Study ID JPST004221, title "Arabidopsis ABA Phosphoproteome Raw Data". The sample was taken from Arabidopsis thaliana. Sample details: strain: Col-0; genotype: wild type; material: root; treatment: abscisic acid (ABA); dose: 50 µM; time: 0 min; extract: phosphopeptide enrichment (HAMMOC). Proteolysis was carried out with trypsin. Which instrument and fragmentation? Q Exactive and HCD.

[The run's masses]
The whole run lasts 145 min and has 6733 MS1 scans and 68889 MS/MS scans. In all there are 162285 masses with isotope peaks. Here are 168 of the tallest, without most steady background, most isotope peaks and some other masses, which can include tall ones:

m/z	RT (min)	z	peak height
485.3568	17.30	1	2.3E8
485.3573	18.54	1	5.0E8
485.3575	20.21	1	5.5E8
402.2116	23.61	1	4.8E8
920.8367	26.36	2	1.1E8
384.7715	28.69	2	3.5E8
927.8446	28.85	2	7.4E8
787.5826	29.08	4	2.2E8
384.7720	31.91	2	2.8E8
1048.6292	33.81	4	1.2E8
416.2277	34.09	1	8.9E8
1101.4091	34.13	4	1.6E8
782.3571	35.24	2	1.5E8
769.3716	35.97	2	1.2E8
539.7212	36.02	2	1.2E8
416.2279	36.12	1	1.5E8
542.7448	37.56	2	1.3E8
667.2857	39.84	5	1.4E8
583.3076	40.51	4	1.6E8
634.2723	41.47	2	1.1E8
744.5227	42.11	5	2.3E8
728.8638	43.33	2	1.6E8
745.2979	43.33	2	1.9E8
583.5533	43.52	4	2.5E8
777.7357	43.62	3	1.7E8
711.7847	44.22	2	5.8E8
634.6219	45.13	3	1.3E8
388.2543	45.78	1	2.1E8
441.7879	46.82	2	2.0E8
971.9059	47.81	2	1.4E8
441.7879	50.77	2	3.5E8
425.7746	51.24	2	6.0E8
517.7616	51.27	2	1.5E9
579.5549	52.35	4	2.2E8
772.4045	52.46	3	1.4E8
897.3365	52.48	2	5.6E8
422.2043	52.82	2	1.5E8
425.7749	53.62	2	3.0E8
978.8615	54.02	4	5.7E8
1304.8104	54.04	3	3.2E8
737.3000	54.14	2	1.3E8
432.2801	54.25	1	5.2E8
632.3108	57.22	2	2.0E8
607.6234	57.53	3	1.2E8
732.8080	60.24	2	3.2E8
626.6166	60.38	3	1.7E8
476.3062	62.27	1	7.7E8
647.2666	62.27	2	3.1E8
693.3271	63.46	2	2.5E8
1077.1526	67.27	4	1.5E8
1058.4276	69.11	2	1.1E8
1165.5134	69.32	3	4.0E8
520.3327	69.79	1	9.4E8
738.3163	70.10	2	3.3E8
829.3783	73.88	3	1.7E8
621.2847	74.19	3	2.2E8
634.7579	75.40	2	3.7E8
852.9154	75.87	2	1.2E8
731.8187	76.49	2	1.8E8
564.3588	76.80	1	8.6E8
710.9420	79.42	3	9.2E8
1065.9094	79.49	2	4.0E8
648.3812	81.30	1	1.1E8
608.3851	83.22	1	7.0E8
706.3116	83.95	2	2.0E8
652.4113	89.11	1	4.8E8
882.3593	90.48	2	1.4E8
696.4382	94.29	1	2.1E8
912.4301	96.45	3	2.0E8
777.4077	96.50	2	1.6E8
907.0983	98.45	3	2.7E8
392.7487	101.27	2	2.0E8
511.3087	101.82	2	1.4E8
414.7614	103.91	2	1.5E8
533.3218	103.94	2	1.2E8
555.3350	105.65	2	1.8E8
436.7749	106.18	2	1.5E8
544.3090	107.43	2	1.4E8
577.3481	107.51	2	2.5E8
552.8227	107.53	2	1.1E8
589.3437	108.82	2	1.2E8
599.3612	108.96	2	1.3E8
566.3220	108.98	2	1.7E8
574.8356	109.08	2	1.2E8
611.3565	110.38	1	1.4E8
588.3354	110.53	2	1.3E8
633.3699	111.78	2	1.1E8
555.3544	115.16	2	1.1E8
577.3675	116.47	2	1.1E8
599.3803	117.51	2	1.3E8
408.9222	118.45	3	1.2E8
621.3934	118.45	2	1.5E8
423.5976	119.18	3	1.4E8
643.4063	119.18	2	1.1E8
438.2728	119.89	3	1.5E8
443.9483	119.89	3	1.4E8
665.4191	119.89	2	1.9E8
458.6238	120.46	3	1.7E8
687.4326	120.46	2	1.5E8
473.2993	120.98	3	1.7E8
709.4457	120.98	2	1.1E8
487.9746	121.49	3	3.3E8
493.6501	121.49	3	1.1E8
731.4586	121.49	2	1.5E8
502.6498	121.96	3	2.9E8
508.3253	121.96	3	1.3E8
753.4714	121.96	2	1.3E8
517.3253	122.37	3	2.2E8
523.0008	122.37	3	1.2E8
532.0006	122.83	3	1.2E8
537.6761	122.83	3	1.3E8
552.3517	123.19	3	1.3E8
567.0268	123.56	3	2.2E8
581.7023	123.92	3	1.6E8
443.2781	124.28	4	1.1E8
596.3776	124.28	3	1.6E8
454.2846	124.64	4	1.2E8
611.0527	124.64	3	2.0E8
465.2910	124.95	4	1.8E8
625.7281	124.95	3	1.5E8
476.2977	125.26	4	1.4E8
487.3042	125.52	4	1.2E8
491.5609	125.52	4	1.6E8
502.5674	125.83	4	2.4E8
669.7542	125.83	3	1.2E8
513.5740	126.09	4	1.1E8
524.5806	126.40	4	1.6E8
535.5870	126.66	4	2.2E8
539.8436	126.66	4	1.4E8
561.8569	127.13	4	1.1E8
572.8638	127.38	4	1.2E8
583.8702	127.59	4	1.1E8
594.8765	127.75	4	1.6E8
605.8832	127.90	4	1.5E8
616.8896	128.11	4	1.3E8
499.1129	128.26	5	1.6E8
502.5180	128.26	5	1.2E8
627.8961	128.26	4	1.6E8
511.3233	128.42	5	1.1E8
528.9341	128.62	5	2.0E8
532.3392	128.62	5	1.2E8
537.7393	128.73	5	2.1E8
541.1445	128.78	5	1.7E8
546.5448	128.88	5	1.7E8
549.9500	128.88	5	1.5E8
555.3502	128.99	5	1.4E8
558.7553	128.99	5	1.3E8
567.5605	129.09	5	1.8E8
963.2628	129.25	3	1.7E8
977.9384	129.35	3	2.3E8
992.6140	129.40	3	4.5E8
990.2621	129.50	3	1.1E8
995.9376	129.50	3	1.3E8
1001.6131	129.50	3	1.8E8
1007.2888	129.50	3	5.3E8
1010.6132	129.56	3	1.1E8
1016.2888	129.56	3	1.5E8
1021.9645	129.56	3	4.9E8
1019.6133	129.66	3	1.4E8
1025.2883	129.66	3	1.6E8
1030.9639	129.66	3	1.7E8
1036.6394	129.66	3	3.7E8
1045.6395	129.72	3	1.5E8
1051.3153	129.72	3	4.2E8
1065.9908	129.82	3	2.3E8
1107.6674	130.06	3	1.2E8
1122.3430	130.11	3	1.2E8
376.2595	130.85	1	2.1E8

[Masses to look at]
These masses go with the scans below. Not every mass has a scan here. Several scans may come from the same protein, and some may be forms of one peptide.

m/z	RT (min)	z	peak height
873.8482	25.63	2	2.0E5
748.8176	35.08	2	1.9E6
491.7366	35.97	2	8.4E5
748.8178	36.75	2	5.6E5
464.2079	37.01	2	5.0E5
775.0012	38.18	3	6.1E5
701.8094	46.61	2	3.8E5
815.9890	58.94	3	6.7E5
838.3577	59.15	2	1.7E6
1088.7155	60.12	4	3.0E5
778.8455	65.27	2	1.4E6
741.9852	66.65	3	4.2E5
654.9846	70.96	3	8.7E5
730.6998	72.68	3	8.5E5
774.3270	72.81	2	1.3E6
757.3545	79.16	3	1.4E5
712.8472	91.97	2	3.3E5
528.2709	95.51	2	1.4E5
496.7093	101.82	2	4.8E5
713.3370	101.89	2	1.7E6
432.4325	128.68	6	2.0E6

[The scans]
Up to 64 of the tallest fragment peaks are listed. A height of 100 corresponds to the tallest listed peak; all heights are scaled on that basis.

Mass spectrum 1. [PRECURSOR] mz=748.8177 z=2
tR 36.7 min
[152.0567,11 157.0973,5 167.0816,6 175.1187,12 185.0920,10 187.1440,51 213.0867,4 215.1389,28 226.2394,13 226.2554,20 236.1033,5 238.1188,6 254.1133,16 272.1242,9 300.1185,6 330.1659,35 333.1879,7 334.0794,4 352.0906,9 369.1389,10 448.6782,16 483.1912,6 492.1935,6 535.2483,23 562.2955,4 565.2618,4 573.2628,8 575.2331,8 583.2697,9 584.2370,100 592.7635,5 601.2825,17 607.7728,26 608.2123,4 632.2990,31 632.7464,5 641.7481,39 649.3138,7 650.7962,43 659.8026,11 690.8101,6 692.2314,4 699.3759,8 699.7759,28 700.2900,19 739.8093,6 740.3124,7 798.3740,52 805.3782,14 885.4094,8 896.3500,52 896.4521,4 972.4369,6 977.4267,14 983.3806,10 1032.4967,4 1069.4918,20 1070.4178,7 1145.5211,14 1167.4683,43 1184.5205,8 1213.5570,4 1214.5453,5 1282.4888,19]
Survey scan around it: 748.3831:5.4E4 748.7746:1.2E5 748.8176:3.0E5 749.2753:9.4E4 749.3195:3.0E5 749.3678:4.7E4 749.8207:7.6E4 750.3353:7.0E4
Peak annotations: 584.2370: y11++, 896.3500: y8, 798.3740: y8-H3PO4, 187.1440: a2, 1167.4683: y11, 641.7481: y12++, 330.1659: b3, 632.2990: y6, 215.1389: b2, 535.2483: y5, 1069.4918: y11-H3PO4, 1282.4888: y12, 601.2825: b6, 254.1133: internal PSS-H2O, 448.6782: y8++, 175.1187: y1, 185.0920: internal PS, 983.3806: y9, 352.0906: internal SPS[Phospho], 583.2697: b6-H2O, 272.1242: internal PSS, 575.2331: y11-H2O++, 885.4094: y9-H3PO4, 1184.5205: y12-H3PO4, 1070.4178: y10, 333.1879: y3, 740.3124: precursor-H2O++ iso1, 739.8093: precursor-H2O++, 483.1912: y9-H2O++, 300.1185: internal DPS, 972.4369: y10-H3PO4, 167.0816: internal PS-H2O, 492.1935: y9++, 157.0973: internal PS-CO, 592.7635: y12-H3PO4++, 632.7464: y12-H2O++, 334.0794: internal SPS[Phospho]-H2O, 213.0867: internal DP
Leading candidate: TLDPSSPS[Phospho]PSDASR (0.98)

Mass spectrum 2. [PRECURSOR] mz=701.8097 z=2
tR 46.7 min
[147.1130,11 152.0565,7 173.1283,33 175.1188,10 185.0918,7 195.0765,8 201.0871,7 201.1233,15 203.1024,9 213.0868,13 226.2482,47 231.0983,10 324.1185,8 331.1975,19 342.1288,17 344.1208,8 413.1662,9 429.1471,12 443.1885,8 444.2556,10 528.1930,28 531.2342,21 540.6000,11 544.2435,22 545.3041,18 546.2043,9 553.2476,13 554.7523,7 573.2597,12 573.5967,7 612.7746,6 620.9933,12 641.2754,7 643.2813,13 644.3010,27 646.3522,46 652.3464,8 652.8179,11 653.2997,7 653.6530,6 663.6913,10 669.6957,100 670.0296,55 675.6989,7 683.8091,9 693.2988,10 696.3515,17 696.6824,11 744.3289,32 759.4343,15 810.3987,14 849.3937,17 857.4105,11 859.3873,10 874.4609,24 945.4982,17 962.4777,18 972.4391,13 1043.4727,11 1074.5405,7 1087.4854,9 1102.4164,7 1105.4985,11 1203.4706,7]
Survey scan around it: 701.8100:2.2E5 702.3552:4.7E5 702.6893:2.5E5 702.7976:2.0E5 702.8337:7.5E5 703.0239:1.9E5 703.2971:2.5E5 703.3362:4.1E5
Peak annotations: 646.3522: y6-H3PO4, 744.3289: y6, 528.1930: b5-H2O, 874.4609: y8-H3PO4, 545.3041: y5-H3PO4, 945.4982: y9-H3PO4, 342.1288: b3-H2O, 759.4343: y7-H3PO4, 972.4391: y8, 643.2813: y5, 213.0868: b2-H2O, 429.1471: y3, 1043.4727: y9, 857.4105: y7, 652.8179: precursor-H3PO4++, 231.0983: b2, 444.2556: y4-H3PO4, 175.1188: y1, 693.2988: precursor-NH3++, 413.1662: b4-H2O, 546.2043: b5, 203.1024: a2, 1074.5405: y10-H3PO4, 641.2754: b6-H2O
Leading candidate: ETEADITTLSS[Phospho]R (0.55) / ETEADITTLS[Phospho]SR (0.45)
The peaks do not settle the modification site.

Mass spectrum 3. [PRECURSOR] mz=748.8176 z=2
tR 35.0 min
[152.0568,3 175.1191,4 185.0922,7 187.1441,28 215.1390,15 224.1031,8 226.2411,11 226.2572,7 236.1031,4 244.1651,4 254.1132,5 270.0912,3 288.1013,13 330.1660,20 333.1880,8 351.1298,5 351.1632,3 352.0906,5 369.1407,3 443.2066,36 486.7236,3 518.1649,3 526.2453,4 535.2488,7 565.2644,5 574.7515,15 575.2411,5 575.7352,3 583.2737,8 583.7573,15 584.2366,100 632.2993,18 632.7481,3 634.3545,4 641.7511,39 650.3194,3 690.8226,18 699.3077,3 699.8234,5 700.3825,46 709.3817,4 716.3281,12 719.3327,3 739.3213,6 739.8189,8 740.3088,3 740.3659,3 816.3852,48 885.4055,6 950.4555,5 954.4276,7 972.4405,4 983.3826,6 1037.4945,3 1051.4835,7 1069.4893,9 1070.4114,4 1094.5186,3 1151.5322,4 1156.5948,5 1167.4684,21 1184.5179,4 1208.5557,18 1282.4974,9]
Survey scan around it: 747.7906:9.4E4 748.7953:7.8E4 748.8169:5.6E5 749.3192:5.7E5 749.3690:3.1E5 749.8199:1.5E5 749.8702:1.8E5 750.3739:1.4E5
The same precursor as scan 1, but 2 min earlier. A modification may sit on another residue here, which would move the fragments between the two sites. Recurring here: that scan's y5, y6, y9, y10, y11, y11++, y12 and y12++.
Peak annotations: 584.2366: y11++, 816.3852: y8, 641.7511: y12++, 443.2066: y9-H3PO4++, 187.1441: a2, 1167.4684: y11, 330.1660: b3, 632.2993: y6, 215.1390: b2, 1069.4893: y11-H3PO4, 1282.4974: y12, 333.1880: y3, 739.8189: precursor-H2O++, 583.2737: b6-H3PO4, 185.0922: internal PS, 535.2488: y5, 885.4055: y9-H3PO4, 983.3826: y9, 352.0906: internal PSS[Phospho], 699.8234: precursor-H3PO4++, 1184.5179: y12-H3PO4, 175.1191: y1, 1070.4114: y10, 972.4405: y10-H3PO4, 351.1632: y7-H2O++, 719.3327: y7, 632.7481: y12-H2O++, 486.7236: y10-H3PO4++, 740.3088: precursor-NH3++
Leading candidate: TLDPSS[Phospho]PSPSDASR (0.99)

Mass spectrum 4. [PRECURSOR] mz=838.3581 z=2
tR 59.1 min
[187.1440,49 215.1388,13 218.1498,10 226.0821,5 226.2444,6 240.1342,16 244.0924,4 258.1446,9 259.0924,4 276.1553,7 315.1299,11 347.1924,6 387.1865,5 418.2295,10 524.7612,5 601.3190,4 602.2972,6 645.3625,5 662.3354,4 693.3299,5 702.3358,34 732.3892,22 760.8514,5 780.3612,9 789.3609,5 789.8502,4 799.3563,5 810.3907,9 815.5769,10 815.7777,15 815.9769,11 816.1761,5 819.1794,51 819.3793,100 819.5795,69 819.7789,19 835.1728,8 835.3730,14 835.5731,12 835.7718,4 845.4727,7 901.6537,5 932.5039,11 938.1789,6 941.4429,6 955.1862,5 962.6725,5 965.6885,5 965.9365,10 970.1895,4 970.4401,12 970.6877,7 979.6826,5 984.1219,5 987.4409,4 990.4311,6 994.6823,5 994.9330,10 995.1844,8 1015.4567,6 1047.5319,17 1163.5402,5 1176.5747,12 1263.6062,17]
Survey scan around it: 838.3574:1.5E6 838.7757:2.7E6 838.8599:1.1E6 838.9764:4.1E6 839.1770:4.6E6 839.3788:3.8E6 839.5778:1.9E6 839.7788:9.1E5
Peak annotations: 702.3358: y14-H3PO4++, 732.3892: y7, 1263.6062: y12, 1047.5319: y10, 1176.5747: y11, 932.5039: y9, 315.1299: b4-H3PO4, 218.1498: y2, 418.2295: y4, 845.4727: y8, 347.1924: y3, 645.3625: y6, 789.3609: precursor-H3PO4++, 244.0924: b3-H3PO4
Leading candidate: SSS[Phospho]ASEDSISNLAEAK (0.60) / S[Phospho]SSASEDSISNLAEAK (0.30) / SS[Phospho]SASEDSISNLAEAK (0.05)
The peaks do not settle the modification site.

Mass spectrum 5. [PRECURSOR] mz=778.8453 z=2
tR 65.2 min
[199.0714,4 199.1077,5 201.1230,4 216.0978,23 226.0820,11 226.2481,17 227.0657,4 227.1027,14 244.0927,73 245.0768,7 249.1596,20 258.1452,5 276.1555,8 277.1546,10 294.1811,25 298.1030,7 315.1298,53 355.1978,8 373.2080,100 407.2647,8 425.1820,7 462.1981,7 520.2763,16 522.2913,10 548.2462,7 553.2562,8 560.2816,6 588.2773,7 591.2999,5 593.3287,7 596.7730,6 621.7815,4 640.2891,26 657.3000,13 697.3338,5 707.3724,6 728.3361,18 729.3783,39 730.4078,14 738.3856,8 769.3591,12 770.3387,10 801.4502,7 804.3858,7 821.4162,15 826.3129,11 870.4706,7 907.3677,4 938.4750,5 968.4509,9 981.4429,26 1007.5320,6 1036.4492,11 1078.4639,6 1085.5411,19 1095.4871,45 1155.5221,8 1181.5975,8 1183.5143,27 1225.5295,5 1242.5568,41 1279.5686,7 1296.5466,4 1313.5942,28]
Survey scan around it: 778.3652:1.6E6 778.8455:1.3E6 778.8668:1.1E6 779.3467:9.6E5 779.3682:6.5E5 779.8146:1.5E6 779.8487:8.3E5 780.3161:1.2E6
Peak annotations: 244.0927: b2, 315.1298: b3, 1095.4871: y9, 1242.5568: y10, 1313.5942: y11, 981.4429: y8, 294.1811: y2, 216.0978: a2, 821.4162: y7, 657.3000: y11++, 226.0820: b2-H2O, 522.2913: y4, 277.1546: y2-NH3, 407.2647: y3, 462.1981: b4, 298.1030: b3-NH3, 548.2462: y9++, 804.3858: y7-NH3, 593.3287: y5, 1078.4639: y9-NH3, 707.3724: y6, 1225.5295: y10-NH3, 621.7815: y10++, 227.0657: b2-NH3
Leading candidate: NEAFNC[Carbamidomethyl]NNADIFK (0.99)

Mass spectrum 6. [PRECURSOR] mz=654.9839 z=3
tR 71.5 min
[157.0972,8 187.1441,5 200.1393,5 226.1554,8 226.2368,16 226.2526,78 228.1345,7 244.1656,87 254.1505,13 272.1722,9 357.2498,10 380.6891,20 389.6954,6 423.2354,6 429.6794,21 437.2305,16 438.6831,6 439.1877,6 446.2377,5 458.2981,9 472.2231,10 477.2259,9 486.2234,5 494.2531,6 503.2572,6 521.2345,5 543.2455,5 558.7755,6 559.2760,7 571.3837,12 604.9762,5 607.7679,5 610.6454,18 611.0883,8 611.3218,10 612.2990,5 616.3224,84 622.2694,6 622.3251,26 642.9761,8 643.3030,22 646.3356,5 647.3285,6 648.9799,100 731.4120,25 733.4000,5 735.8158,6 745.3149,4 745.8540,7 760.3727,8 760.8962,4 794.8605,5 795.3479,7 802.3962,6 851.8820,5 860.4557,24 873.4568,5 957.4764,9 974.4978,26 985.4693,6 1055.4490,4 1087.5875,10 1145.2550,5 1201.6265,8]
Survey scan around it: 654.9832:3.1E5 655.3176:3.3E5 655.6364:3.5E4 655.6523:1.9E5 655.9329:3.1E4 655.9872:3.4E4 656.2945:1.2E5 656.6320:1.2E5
Peak annotations: 648.9799: precursor-H2O+++, 244.1656: y2, 622.3251: precursor-H3PO4+++, 974.4978: y8, 731.4120: y6, 860.4557: y7, 429.6794: b7-H2O++, 571.3837: y5, 357.2498: y3, 1087.5875: y9, 458.2981: y4, 957.4764: y8-NH3, 1201.6265: y10, 226.1554: y2-H2O, 228.1345: internal LN, 389.6954: b7-H3PO4++, 439.1877: b7++ iso1, 503.2572: b9-H3PO4++, 438.6831: b7++, 446.2377: b8-H3PO4++, 200.1393: internal LN-CO, 486.2234: b8-H2O++, 607.7679: b10-H2O++, 543.2455: b9-H2O++, 851.8820: b14-NH3++, 760.8962: y13-H3PO4++
Leading candidate: ESKS[Phospho]HLNLNEC[Carbamidomethyl]LTLPK (0.90) / ES[Phospho]KSHLNLNEC[Carbamidomethyl]LTLPK (0.05)
The peaks do not settle the modification site.

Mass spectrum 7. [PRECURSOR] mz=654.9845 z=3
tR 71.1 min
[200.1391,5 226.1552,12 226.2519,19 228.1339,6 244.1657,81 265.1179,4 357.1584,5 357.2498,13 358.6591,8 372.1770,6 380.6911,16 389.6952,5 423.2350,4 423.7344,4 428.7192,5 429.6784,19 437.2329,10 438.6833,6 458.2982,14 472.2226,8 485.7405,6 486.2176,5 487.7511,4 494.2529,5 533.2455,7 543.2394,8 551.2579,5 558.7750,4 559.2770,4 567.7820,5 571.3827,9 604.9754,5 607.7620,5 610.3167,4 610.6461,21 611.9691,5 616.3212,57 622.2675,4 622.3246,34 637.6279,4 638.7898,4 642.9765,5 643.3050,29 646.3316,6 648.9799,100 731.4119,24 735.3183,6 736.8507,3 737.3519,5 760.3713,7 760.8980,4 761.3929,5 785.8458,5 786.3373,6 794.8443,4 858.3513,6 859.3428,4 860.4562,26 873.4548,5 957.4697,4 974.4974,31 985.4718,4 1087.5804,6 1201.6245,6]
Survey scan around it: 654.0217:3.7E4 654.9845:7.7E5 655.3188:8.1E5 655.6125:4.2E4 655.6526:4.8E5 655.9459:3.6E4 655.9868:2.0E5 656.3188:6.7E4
Same precursor as scan 6 and at about the same time. Recurring here: scan 6's y3, y4, y5, y6, y7, y8, y9 and y10.
Peak annotations: 648.9799: precursor-H2O+++, 244.1657: y2, 622.3246: precursor-H3PO4+++, 974.4974: y8, 860.4562: y7, 731.4119: y6, 429.6784: b7-H2O++, 458.2982: y4, 357.2498: y3, 226.1552: y2-H2O, 571.3827: y5, 543.2394: b9-H2O++, 1087.5804: y9, 228.1339: internal LN, 438.6833: b7++, 1201.6245: y10, 858.3513: b7-H2O, 486.2176: b8-H2O++, 567.7820: b10-H3PO4++, 200.1391: internal LN-CO, 551.2579: b5-H3PO4, 607.7620: b10-H2O++, 389.6952: b7-H3PO4++, 761.3929: y13-H3PO4++ iso1, 611.9691: y15+++, 794.8443: b13-H2O++, 760.8980: y13-H3PO4++, 957.4697: y8-NH3, 487.7511: y8++, 859.3428: b7-NH3
Leading candidate: ESKS[Phospho]HLNLNEC[Carbamidomethyl]LTLPK (0.95) / ES[Phospho]KSHLNLNEC[Carbamidomethyl]LTLPK (0.05)
The peaks do not settle the modification site.

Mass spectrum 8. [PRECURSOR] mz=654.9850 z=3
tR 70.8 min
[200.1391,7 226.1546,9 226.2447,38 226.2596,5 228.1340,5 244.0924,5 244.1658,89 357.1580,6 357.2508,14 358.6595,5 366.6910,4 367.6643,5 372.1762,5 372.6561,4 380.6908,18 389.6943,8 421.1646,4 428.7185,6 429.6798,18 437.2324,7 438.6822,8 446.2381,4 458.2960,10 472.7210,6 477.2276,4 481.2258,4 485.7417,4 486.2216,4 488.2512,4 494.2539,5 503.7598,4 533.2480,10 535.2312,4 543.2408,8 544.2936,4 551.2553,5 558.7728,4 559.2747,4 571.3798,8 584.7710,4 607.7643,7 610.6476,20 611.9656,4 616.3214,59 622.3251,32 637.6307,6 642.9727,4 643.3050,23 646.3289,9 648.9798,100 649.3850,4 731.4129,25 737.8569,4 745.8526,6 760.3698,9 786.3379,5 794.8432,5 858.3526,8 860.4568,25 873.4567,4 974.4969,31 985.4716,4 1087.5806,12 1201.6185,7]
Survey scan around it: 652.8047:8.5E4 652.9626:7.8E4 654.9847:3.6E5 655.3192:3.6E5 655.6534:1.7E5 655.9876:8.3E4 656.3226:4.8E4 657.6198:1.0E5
Same precursor as scan 7 and at about the same time. The peaks in common include scan 7's y4, y5, y6, y7, y8, y9, y10 and y15+++.
Peak annotations: 648.9798: precursor-H2O+++, 244.1658: y2, 622.3251: precursor-H3PO4+++, 974.4969: y8, 860.4568: y7, 731.4129: y6, 429.6798: b7-H2O++, 357.2508: y3, 1087.5806: y9, 458.2960: y4, 226.1546: y2-H2O, 543.2408: b9-H2O++, 389.6943: b7-H3PO4++, 438.6822: b7++, 571.3798: y5, 858.3526: b7-H2O, 200.1391: internal LN-CO, 1201.6185: y10, 607.7643: b10-H2O++, 794.8432: b13-H2O++, 551.2553: b5-H3PO4, 228.1340: internal LN, 244.0924: internal NE, 486.2216: b8-H2O++, 488.2512: internal C[Carbamidomethyl]LTL, 372.6561: b6-H2O++, 611.9656: y15+++, 446.2381: b8-H3PO4++, 544.2936: y9++
Leading candidate: ESKS[Phospho]HLNLNEC[Carbamidomethyl]LTLPK (0.55) / ES[Phospho]KSHLNLNEC[Carbamidomethyl]LTLPK (0.40)
The peaks do not settle the modification site.

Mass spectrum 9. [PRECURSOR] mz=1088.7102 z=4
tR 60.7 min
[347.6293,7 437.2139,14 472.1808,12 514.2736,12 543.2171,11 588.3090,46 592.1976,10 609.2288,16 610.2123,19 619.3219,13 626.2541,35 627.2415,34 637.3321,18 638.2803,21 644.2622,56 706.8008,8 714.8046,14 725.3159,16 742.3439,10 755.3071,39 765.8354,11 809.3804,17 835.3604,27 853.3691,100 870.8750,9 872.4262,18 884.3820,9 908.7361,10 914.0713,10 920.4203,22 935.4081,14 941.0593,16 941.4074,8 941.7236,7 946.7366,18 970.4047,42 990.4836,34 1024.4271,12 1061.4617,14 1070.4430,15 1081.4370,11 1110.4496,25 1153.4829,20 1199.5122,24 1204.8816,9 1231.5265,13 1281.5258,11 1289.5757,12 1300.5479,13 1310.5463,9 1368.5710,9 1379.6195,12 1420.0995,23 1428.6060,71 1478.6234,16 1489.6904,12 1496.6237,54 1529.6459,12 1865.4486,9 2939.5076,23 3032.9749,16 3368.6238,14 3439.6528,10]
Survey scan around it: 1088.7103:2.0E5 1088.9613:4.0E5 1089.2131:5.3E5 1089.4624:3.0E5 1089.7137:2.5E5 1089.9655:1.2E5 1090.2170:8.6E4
Peak annotations: 1428.6060: y12, 644.2622: b6, 1496.6237: b14, 588.3090: y5, 970.4047: y8, 755.3071: y6, 626.2541: b6-H2O, 627.2415: b6-NH3, 1110.4496: y20++, 1199.5122: y10, 1420.0995: y26-NH3++, 638.2803: internal PPGEEQ, 1153.4829: b11, 637.3321: internal PPNQSI, 872.4262: y8-H3PO4, 1478.6234: b14-H2O, 437.2139: internal QPPN, 1061.4617: y20-H3PO4++, 714.8046: y12++, 472.1808: b4, 1379.6195: y26-H3PO4++, 1024.4271: b10, 1081.4370: y9-NH3, 1281.5258: b12, 543.2171: b5, 1310.5463: y11-NH3, 1368.5710: b13
Leading candidate: NNQDATPPGEEQSQPPNQSIGN[Deamidated]GGDDFQTQTQSQS[Phospho]PSQTR (0.85) / other (0.15)

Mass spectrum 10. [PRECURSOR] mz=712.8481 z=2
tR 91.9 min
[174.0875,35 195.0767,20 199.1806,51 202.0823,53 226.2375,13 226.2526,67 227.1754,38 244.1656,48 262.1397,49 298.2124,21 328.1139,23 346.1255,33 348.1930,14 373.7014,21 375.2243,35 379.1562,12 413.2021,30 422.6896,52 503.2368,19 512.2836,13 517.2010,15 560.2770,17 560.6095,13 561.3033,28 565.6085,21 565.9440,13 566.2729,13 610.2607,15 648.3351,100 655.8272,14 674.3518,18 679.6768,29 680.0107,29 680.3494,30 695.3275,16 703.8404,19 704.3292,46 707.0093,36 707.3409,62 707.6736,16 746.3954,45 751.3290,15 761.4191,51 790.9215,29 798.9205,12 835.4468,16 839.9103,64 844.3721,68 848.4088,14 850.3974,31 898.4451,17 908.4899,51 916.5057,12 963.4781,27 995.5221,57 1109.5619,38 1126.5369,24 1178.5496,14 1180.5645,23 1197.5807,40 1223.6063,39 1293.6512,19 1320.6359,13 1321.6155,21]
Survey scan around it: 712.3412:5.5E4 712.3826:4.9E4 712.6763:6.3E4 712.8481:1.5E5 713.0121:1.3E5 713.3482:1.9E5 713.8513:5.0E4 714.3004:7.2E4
Peak annotations: 648.3351: y5, 995.5221: y8, 202.0823: b2, 761.4191: y6, 908.4899: y7, 262.1397: y2, 704.3292: precursor-NH3++, 1223.6063: y10, 1109.5619: y9, 174.0875: a2, 375.2243: y3, 561.3033: y4, 703.8404: precursor-H2O++, 517.2010: b5, 348.1930: internal SFI, 655.8272: y11++
Leading candidate: NSNNSFISWIDK (0.99)

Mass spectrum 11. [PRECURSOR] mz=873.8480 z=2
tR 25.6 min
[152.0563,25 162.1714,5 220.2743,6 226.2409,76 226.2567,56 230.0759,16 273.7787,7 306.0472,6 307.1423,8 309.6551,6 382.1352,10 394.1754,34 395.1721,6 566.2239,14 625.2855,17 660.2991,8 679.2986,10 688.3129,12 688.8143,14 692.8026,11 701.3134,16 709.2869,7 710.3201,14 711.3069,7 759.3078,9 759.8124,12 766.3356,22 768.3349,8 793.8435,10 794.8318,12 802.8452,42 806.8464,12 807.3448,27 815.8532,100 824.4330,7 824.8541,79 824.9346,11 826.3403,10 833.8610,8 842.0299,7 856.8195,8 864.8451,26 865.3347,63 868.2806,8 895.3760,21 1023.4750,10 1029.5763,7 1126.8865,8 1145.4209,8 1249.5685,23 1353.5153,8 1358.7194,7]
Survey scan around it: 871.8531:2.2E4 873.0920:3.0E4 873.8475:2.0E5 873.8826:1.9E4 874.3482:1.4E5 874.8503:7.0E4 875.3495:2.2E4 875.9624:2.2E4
Peak annotations: 824.8541: precursor-H3PO4++, 865.3347: precursor-NH3++, 394.1754: y3, 864.8451: precursor-H2O++, 1249.5685: y11, 766.3356: y7, 895.3760: y8, 625.2855: y11++, 230.0759: b2, 566.2239: y5, 710.3201: y13-H3PO4++, 759.8124: y13++ iso1, 1023.4750: y9, 679.2986: y6, 759.3078: y13++, 1353.5153: b12, 307.1423: y2
Leading candidate: NDTS[Phospho]PEKESLGDSC[Carbamidomethyl]K (0.85) / NDT[Phospho]SPEKESLGDSC[Carbamidomethyl]K (0.15)
The peaks do not settle the modification site.

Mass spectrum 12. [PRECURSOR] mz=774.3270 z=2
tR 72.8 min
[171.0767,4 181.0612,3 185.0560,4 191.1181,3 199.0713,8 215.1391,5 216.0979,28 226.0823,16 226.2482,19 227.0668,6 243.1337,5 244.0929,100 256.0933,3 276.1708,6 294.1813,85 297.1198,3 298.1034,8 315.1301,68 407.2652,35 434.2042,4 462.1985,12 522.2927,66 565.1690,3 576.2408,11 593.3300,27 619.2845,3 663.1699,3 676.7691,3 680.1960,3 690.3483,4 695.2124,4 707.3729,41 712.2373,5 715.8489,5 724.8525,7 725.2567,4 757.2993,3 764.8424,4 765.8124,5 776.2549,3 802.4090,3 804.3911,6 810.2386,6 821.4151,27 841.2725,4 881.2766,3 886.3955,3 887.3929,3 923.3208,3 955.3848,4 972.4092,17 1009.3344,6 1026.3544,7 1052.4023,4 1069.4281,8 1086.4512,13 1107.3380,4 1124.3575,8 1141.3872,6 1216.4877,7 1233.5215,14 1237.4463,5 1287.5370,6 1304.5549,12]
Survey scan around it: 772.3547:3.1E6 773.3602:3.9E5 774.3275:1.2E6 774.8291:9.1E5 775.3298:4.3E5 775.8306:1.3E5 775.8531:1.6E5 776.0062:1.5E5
Against scan 5, the neutral mass is about 9.04 Da lighter. Recurring here: scan 5's b3, b4, y2, y3, y4, y5, y6 and y7. Shifted by that mass: that scan's y8 to 972.4092, y9 to 1086.4512, y10 to 1233.5215, y11 to 1304.5549.
Peak annotations: 244.0929: b2, 294.1813: y2, 315.1301: b3, 522.2927: y4, 707.3729: y6, 407.2652: y3, 216.0979: a2, 593.3300: y5, 821.4151: y7, 972.4092: y8, 226.0823: b2-H2O, 1233.5215: y10, 1086.4512: y9, 1304.5549: y11, 462.1985: b4, 576.2408: b5, 1069.4281: y9-NH3, 1124.3575: b10-NH3, 298.1034: b3-NH3, 1216.4877: y10-NH3, 1026.3544: b9, 1287.5370: y11-NH3, 804.3911: y7-NH3, 1009.3344: b9-NH3, 1141.3872: b10, 227.0668: b2-NH3, 276.1708: y2-H2O, 765.8124: precursor-NH3++, 1237.4463: b11-NH3, 841.2725: b7, 434.2042: a4, 955.3848: y8-NH3, 690.3483: y6-NH3, 297.1198: b3-H2O
Leading candidate: NEAFNC[Trioxidation]NNADIFK (0.90)

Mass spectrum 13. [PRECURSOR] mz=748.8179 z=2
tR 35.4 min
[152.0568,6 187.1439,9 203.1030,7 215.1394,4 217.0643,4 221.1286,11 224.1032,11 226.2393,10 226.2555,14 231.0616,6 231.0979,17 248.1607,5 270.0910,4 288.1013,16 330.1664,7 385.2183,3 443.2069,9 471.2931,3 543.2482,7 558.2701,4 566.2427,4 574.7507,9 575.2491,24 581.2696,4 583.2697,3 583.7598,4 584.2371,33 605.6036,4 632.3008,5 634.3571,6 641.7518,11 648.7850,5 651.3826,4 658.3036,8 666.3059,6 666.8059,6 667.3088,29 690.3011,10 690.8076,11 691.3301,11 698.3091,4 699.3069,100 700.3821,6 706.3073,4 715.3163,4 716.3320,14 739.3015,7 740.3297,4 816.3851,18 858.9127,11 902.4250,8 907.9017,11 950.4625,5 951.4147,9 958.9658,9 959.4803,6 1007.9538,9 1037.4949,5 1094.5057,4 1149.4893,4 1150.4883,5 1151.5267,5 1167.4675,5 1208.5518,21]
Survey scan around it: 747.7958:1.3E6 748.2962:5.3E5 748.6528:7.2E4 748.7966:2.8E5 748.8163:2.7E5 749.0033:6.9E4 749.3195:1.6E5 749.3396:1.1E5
Same precursor as scan 1. A modification may sit on another residue here, which would move the fragments between the two sites. Shared peaks include that scan's b2, b3, y6, y11, y11++ and y12++.
Peak annotations: 584.2371: y11++, 816.3851: y8, 641.7518: y12++, 443.2069: y9-H3PO4++, 187.1439: a2, 330.1664: b3, 632.3008: y6, 1167.4675: y11, 215.1394: b2, 583.2697: b6-H3PO4
Leading candidate: TLDPSS[Phospho]PSPSDASR (0.85) / other (0.15)

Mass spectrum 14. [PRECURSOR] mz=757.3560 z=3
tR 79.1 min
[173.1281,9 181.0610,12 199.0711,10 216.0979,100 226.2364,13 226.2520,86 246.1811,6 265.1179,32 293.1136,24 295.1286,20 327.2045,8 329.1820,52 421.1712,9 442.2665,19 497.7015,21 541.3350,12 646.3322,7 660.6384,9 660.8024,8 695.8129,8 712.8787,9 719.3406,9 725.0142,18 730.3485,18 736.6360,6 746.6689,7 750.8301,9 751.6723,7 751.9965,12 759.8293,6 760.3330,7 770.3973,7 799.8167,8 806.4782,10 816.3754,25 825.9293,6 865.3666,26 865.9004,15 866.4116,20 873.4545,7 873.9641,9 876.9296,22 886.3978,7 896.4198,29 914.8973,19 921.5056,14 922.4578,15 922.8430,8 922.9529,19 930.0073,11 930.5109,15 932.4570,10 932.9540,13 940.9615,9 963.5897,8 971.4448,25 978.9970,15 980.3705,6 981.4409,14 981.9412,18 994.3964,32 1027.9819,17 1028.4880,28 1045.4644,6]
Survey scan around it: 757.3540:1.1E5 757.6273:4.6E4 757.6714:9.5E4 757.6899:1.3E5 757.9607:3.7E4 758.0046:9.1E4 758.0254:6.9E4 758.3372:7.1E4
Peak annotations: 216.0979: b2, 329.1820: b3, 994.3964: y9, 896.4198: y9-H3PO4, 1028.4880: y18++ iso1, 865.3666: y15++, 816.3754: y15-H3PO4++, 971.4448: y17++, 497.7015: y9++, 914.8973: y16++, 922.9529: y17-H3PO4++ iso1, 442.2665: b4, 730.3485: y7, 1027.9819: y18++, 978.9970: y18-H3PO4++, 922.4578: y17-H3PO4++, 541.3350: b5, 199.0711: b2-NH3, 932.4570: b8-H2O, 799.8167: y14-H2O++, 660.8024: y12++, 327.2045: internal PTK, 770.3973: b14-H3PO4++, 751.6723: precursor-NH3+++, 760.3330: y14-H3PO4++ iso1, 759.8293: y14-H3PO4++
Leading candidate: SQLLVLES[Phospho]PTKPS[Phospho]PGRGEQS (0.85) / other (0.15)

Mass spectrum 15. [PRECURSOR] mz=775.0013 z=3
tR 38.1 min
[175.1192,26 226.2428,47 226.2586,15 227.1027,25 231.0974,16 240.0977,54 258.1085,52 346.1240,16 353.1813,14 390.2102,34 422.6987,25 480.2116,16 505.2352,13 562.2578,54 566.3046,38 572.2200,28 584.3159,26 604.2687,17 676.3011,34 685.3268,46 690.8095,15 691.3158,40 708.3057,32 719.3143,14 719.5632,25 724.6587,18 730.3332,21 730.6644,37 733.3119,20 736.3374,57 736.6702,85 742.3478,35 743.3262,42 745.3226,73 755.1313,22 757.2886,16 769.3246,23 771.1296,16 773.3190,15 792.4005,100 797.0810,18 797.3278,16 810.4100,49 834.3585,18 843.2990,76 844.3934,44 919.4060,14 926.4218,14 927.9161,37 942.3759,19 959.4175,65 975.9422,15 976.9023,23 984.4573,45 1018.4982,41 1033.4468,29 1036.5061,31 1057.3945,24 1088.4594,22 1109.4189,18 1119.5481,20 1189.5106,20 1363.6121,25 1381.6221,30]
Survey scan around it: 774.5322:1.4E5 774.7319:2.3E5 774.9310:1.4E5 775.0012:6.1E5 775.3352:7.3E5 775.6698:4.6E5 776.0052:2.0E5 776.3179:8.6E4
Peak annotations: 792.4005: b7-H2O, 843.2990: y7, 745.3226: y7-H3PO4, 959.4175: y9-H3PO4, 240.0977: b2-H2O, 562.2578: y5, 258.1085: b2, 810.4100: b7, 984.4573: y18-H3PO4++, 844.3934: y8-H3PO4, 1018.4982: b9-H2O, 691.3158: b12++, 566.3046: b5-H2O, 927.9161: y17-H3PO4++, 742.3478: precursor-H3PO4+++, 676.3011: y6, 390.2102: y3, 708.3057: y13-H3PO4++, 1036.5061: b9, 1381.6221: b12, 1033.4468: y18++, 572.2200: internal PETED, 175.1192: y1, 584.3159: b5, 1363.6121: b12-H2O, 422.6987: y8-H3PO4++, 227.1027: internal PE, 1057.3945: y9, 769.3246: precursor-NH3+++, 976.9023: y17++, 1088.4594: y10-H3PO4, 1119.5481: b10-H2O, 1189.5106: y11-H3PO4, 942.3759: y8, 480.2116: y9-H3PO4++, 757.2886: y13++, 346.1240: internal TED, 231.0974: internal ET, 353.1813: b3-H2O, 505.2352: y4
Leading candidate: EQLGRPEPETEDVS[Phospho]NGDTNR (0.99)

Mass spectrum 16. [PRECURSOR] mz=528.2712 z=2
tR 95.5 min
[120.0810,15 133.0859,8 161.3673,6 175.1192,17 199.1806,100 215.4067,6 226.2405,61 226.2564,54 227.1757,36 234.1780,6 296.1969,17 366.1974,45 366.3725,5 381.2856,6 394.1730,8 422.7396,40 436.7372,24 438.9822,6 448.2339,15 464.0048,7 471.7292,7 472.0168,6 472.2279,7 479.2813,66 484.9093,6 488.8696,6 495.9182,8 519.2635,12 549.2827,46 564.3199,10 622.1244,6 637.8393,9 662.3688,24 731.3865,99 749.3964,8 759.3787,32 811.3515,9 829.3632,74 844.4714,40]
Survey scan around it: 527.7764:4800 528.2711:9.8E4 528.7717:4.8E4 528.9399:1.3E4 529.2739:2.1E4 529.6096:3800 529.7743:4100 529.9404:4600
Peak annotations: 199.1806: a2, 731.3865: y6-H3PO4, 829.3632: y6, 479.2813: precursor-H3PO4++, 549.2827: y4, 366.1974: y6-H3PO4++, 422.7396: y7-H3PO4++, 844.4714: y7-H3PO4, 227.1757: b2, 662.3688: y5, 296.1969: b3-H3PO4, 175.1192: y1, 448.2339: y3, 519.2635: precursor-H2O++, 811.3515: y6-H2O, 394.1730: b3, 472.2279: y7++ iso1, 471.7292: y7++
Leading candidate: LLS[Phospho]LTC[Carbamidomethyl]IR (0.98)

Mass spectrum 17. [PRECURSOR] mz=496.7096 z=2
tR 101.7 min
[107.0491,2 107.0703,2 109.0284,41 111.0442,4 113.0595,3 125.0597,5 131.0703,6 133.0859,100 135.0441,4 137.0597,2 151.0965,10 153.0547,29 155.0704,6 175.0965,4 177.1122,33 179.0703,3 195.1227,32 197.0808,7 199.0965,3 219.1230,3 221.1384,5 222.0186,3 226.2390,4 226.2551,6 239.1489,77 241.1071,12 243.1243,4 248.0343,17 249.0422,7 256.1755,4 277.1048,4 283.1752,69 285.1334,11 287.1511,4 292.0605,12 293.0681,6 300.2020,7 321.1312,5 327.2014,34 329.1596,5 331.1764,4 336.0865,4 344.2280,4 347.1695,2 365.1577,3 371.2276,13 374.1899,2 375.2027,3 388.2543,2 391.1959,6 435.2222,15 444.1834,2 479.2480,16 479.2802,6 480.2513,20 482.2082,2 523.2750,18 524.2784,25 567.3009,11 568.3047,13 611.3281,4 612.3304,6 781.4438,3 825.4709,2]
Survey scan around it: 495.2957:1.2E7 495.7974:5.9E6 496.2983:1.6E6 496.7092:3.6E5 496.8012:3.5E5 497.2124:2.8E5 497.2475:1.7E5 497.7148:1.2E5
Peak annotations: none
Leading candidate: unknown

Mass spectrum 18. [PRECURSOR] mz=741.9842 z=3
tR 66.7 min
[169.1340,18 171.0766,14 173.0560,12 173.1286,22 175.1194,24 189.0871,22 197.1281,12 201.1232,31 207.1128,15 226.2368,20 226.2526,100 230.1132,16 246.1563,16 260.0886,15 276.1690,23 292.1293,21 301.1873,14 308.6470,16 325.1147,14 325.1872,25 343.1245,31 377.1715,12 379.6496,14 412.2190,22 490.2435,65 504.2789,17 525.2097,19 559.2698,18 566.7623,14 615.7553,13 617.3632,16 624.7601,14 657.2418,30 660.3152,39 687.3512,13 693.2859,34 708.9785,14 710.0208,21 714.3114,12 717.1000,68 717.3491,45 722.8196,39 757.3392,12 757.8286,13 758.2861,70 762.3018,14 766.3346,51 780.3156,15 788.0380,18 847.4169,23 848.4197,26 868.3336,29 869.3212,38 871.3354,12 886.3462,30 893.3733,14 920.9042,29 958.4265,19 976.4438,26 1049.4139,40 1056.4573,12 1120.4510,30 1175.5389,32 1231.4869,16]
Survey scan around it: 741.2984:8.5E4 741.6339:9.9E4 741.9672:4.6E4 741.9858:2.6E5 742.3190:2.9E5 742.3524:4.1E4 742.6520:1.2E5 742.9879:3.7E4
Peak annotations: 758.2861: y6, 490.2435: y4, 766.3346: y13++, 717.3491: y13-H3PO4++, 1049.4139: y8, 660.3152: y6-H3PO4, 722.8196: y12++, 869.3212: y7-NH3, 693.2859: b7, 1175.5389: b12, 343.1245: b4-H2O, 657.2418: y5, 1120.4510: y9, 886.3462: y7, 868.3336: y7-H2O, 976.4438: b10, 325.1872: internal PVQ, 175.1194: y1, 189.0871: internal ST, 412.2190: internal SPVQ, 292.1293: internal YQ, 525.2097: y8++, 958.4265: b10-H2O, 559.2698: y5-H3PO4, 169.1340: internal PV-CO, 1231.4869: y10-NH3, 230.1132: internal TQ, 246.1563: y2, 780.3156: b8, 260.0886: b3, 171.0766: internal ST-H2O, 762.3018: b8-H2O, 624.7601: y10++, 379.6496: y6++, 615.7553: y10-H2O++, 687.3512: internal PVQAYQ, 757.8286: y13-NH3++, 714.3114: y12-NH3++, 1056.4573: y9-CH4SO, 197.1281: internal PV, 173.0560: b2
Leading candidate: GDSTQGFSPVQAYQTS[Phospho]PM[Oxidation]AR (0.99)

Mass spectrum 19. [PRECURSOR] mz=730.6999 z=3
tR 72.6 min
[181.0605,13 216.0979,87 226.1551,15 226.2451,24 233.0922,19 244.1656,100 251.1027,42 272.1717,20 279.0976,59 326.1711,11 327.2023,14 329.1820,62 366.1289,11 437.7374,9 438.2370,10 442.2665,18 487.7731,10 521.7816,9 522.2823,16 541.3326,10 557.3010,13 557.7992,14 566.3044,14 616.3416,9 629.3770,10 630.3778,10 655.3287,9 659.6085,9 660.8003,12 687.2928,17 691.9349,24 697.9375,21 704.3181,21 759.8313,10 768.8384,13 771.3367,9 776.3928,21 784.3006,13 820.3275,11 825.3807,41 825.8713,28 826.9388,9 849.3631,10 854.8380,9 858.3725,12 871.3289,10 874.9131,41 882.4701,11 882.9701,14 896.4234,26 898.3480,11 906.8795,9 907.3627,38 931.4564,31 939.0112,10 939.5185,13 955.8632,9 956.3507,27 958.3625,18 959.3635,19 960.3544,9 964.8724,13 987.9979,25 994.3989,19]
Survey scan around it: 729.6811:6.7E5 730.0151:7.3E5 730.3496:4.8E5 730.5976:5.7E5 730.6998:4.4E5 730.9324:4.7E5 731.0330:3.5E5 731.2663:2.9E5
Relative to scan 14, the neutral mass is about 79.97 Da lighter. Shared peaks include that scan's b2, b3, b4, b5, y9 and y12++. Moved by the same mass, divided by the ion's charge: that scan's y15++ to 825.3807, y16++ to 874.9131, y17++ to 931.4564, y18++ to 987.9979.
Peak annotations: 216.0979: b2, 329.1820: b3, 874.9131: y16++, 825.3807: y15++, 931.4564: y17++, 896.4234: y9-H3PO4, 987.9979: y18++, 704.3181: y13++, 776.3928: y15-H3PO4++, 994.3989: y9, 442.2665: b4, 327.2023: internal PTK, 882.9701: y17-H3PO4++ iso1, 939.5185: b18++ iso1, 768.8384: y14++, 660.8003: y12++, 882.4701: y17-H3PO4++, 759.8313: y14-H2O++, 541.3326: b5, 939.0112: b18++, 655.3287: y13-H3PO4++
Leading candidate: SQLLVLESPTKPSPGRGEQS[Phospho] (0.60) / SQLLVLESPTKPS[Phospho]PGRGEQS (0.30)
The peaks do not settle the modification site.

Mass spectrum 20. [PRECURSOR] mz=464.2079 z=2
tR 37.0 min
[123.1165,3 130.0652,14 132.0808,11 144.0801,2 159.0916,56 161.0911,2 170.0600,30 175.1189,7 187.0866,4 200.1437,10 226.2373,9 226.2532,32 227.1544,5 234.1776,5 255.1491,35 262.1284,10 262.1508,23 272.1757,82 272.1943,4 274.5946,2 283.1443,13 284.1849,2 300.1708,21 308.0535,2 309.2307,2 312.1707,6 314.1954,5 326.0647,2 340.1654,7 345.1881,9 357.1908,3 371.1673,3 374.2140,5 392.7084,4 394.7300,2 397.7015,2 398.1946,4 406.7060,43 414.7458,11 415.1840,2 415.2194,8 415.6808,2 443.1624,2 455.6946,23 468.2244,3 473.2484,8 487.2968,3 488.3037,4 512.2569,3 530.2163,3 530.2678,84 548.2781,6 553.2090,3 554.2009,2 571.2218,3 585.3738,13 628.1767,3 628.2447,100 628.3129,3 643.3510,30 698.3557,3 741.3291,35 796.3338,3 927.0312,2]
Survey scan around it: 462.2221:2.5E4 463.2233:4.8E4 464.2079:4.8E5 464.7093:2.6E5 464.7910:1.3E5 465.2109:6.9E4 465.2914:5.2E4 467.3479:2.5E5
Peak annotations: 628.2447: y5, 530.2678: y5-H3PO4, 272.1757: a2, 159.0916: imm. W, 741.3291: y6, 643.3510: y6-H3PO4, 455.6946: precursor-NH3++, 262.1508: y2, 300.1708: b2, 345.1881: y3-H3PO4, 415.2194: precursor-H3PO4++, 473.2484: y4-H3PO4, 175.1189: y1, 371.1673: y6++, 571.2218: y4, 468.2244: b4-NH3, 553.2090: y4-H2O, 357.1908: b3, 443.1624: y3, 554.2009: y4-NH3
Leading candidate: WLGQT[Phospho]SR (0.90) / WLGQTS[Phospho]R (0.05)
The peaks do not settle the modification site.

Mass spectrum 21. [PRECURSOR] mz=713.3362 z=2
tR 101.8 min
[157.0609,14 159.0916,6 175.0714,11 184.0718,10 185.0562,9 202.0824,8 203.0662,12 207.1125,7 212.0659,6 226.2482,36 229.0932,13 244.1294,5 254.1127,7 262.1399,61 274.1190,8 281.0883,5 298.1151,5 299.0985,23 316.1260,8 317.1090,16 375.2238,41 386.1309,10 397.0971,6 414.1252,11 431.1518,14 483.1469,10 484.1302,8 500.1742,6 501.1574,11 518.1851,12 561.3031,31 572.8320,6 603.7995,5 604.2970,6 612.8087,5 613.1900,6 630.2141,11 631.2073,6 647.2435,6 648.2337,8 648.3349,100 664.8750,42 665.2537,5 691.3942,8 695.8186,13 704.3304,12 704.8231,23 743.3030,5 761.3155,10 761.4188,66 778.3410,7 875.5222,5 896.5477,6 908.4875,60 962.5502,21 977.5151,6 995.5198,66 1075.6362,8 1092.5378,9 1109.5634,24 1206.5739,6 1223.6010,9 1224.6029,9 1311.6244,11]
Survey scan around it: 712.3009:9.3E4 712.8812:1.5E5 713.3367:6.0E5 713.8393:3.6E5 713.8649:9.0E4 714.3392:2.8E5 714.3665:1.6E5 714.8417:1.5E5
Against scan 10, the neutral mass is about 0.98 Da heavier. Recurring here: scan 10's y2, y3, y4, y5, y6, y7, y8 and y9. Moved by the same mass: scan 10's b5 to 518.1851.
Peak annotations: 648.3349: y5, 761.4188: y6, 995.5198: y8, 262.1399: y2, 908.4875: y7, 375.2238: y3, 561.3031: y4, 1109.5634: y9, 299.0985: b3-H2O, 704.8231: precursor-NH3++, 317.1090: b3, 431.1518: b4, 203.0662: internal SN[Deamidated], 518.1851: b5, 704.3304: precursor-H2O++, 175.0714: internal SN[Deamidated]-CO, 1311.6244: y11, 414.1252: b4-NH3, 501.1574: b5-NH3, 761.3155: b7-NH3, 184.0718: b2-H2O, 1092.5378: y9-NH3, 185.0562: b2-NH3, 274.1190: internal SW, 202.0824: b2, 778.3410: b7, 159.0916: imm. W, 1206.5739: y10-H2O, 647.2435: b6-H2O, 604.2970: y10-H2O++ iso1, 500.1742: b5-H2O, 977.5151: y8-H2O, 603.7995: y10-H2O++, 665.2537: b6, 244.1294: y2-H2O
Leading candidate: NSN[Deamidated]NSFISWIDK (0.55) / N[Deamidated]SNNSFISWIDK (0.45)
The peaks do not settle the modification site.

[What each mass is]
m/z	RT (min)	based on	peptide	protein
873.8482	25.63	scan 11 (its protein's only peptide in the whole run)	NDTS[Phospho]PEKESLGDSC[Carbamidomethyl]K (site uncertain)	hypothetical protein (A0A7G2ER24) (rests on one peptide)
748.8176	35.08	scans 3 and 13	TLDPSS[Phospho]PSPSDASR	T6D22.13 (Q9LN03)
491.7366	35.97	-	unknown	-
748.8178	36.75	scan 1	TLDPSSPS[Phospho]PSDASR	T6D22.13 (Q9LN03)
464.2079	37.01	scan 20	WLGQT[Phospho]SR (site uncertain)	non-specific serine/threonine protein kinase (Q9MAI7)
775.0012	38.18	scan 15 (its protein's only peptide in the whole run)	EQLGRPEPETEDVS[Phospho]NGDTNR	RH21 (rests on one peptide)
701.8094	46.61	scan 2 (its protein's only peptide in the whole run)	ETEADITTLSS[Phospho]R (site uncertain)	At1g11450 (rests on one peptide)
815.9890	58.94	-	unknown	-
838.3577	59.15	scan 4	SSS[Phospho]ASEDSISNLAEAK (site uncertain)	non-specific serine/threonine protein kinase (Q9MAI7)
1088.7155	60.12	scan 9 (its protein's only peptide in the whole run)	NNQDATPPGEEQSQPPNQSIGN[Deamidated]GGDDFQTQTQSQS[Phospho]PSQTR	NRPE1 (rests on one peptide)
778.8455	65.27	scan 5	NEAFNC[Carbamidomethyl]NNADIFK	VEP1
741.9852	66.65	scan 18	GDSTQGFSPVQAYQTS[Phospho]PM[Oxidation]AR	T6D22.13 (Q9LN03)
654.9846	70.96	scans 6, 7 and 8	ESKS[Phospho]HLNLNEC[Carbamidomethyl]LTLPK (site uncertain)	T6D22.13 (Q9LN03)
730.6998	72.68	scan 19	SQLLVLESPTKPSPGRGEQS[Phospho] (site uncertain)	T6D22.13 (Q9LN03)
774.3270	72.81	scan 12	NEAFNC[Trioxidation]NNADIFK	VEP1
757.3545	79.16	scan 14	SQLLVLES[Phospho]PTKPS[Phospho]PGRGEQS	T6D22.13 (Q9LN03)
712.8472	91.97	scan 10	NSNNSFISWIDK	VEP1
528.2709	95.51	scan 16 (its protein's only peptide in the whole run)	LLS[Phospho]LTC[Carbamidomethyl]IR	HMA5 (rests on one peptide)
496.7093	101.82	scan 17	unknown	-
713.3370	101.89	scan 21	NSN[Deamidated]NSFISWIDK (site uncertain)	VEP1
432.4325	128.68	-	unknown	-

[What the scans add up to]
- Scans 1, 3, 6, 7, 8, 13, 14, 18 and 19: 4 peptides of T6D22.13 (At1g08050, Q9LN03). These scans cover residues 9-38, 598-617 and 622-641 of its 641 residues.
- Scans 4 and 20: 2 peptides of non-specific serine/threonine protein kinase (Q9MAI7). These scans cover residues 487-502 and 679-685 of its 690 residues.
- Scans 5, 10, 12 and 21: 2 peptides of 3-oxo-Delta(4,5)-steroid 5-beta-reductase (VEP1, Q9STX2). These scans cover residues 270-282 and 369-380 of its 388 residues.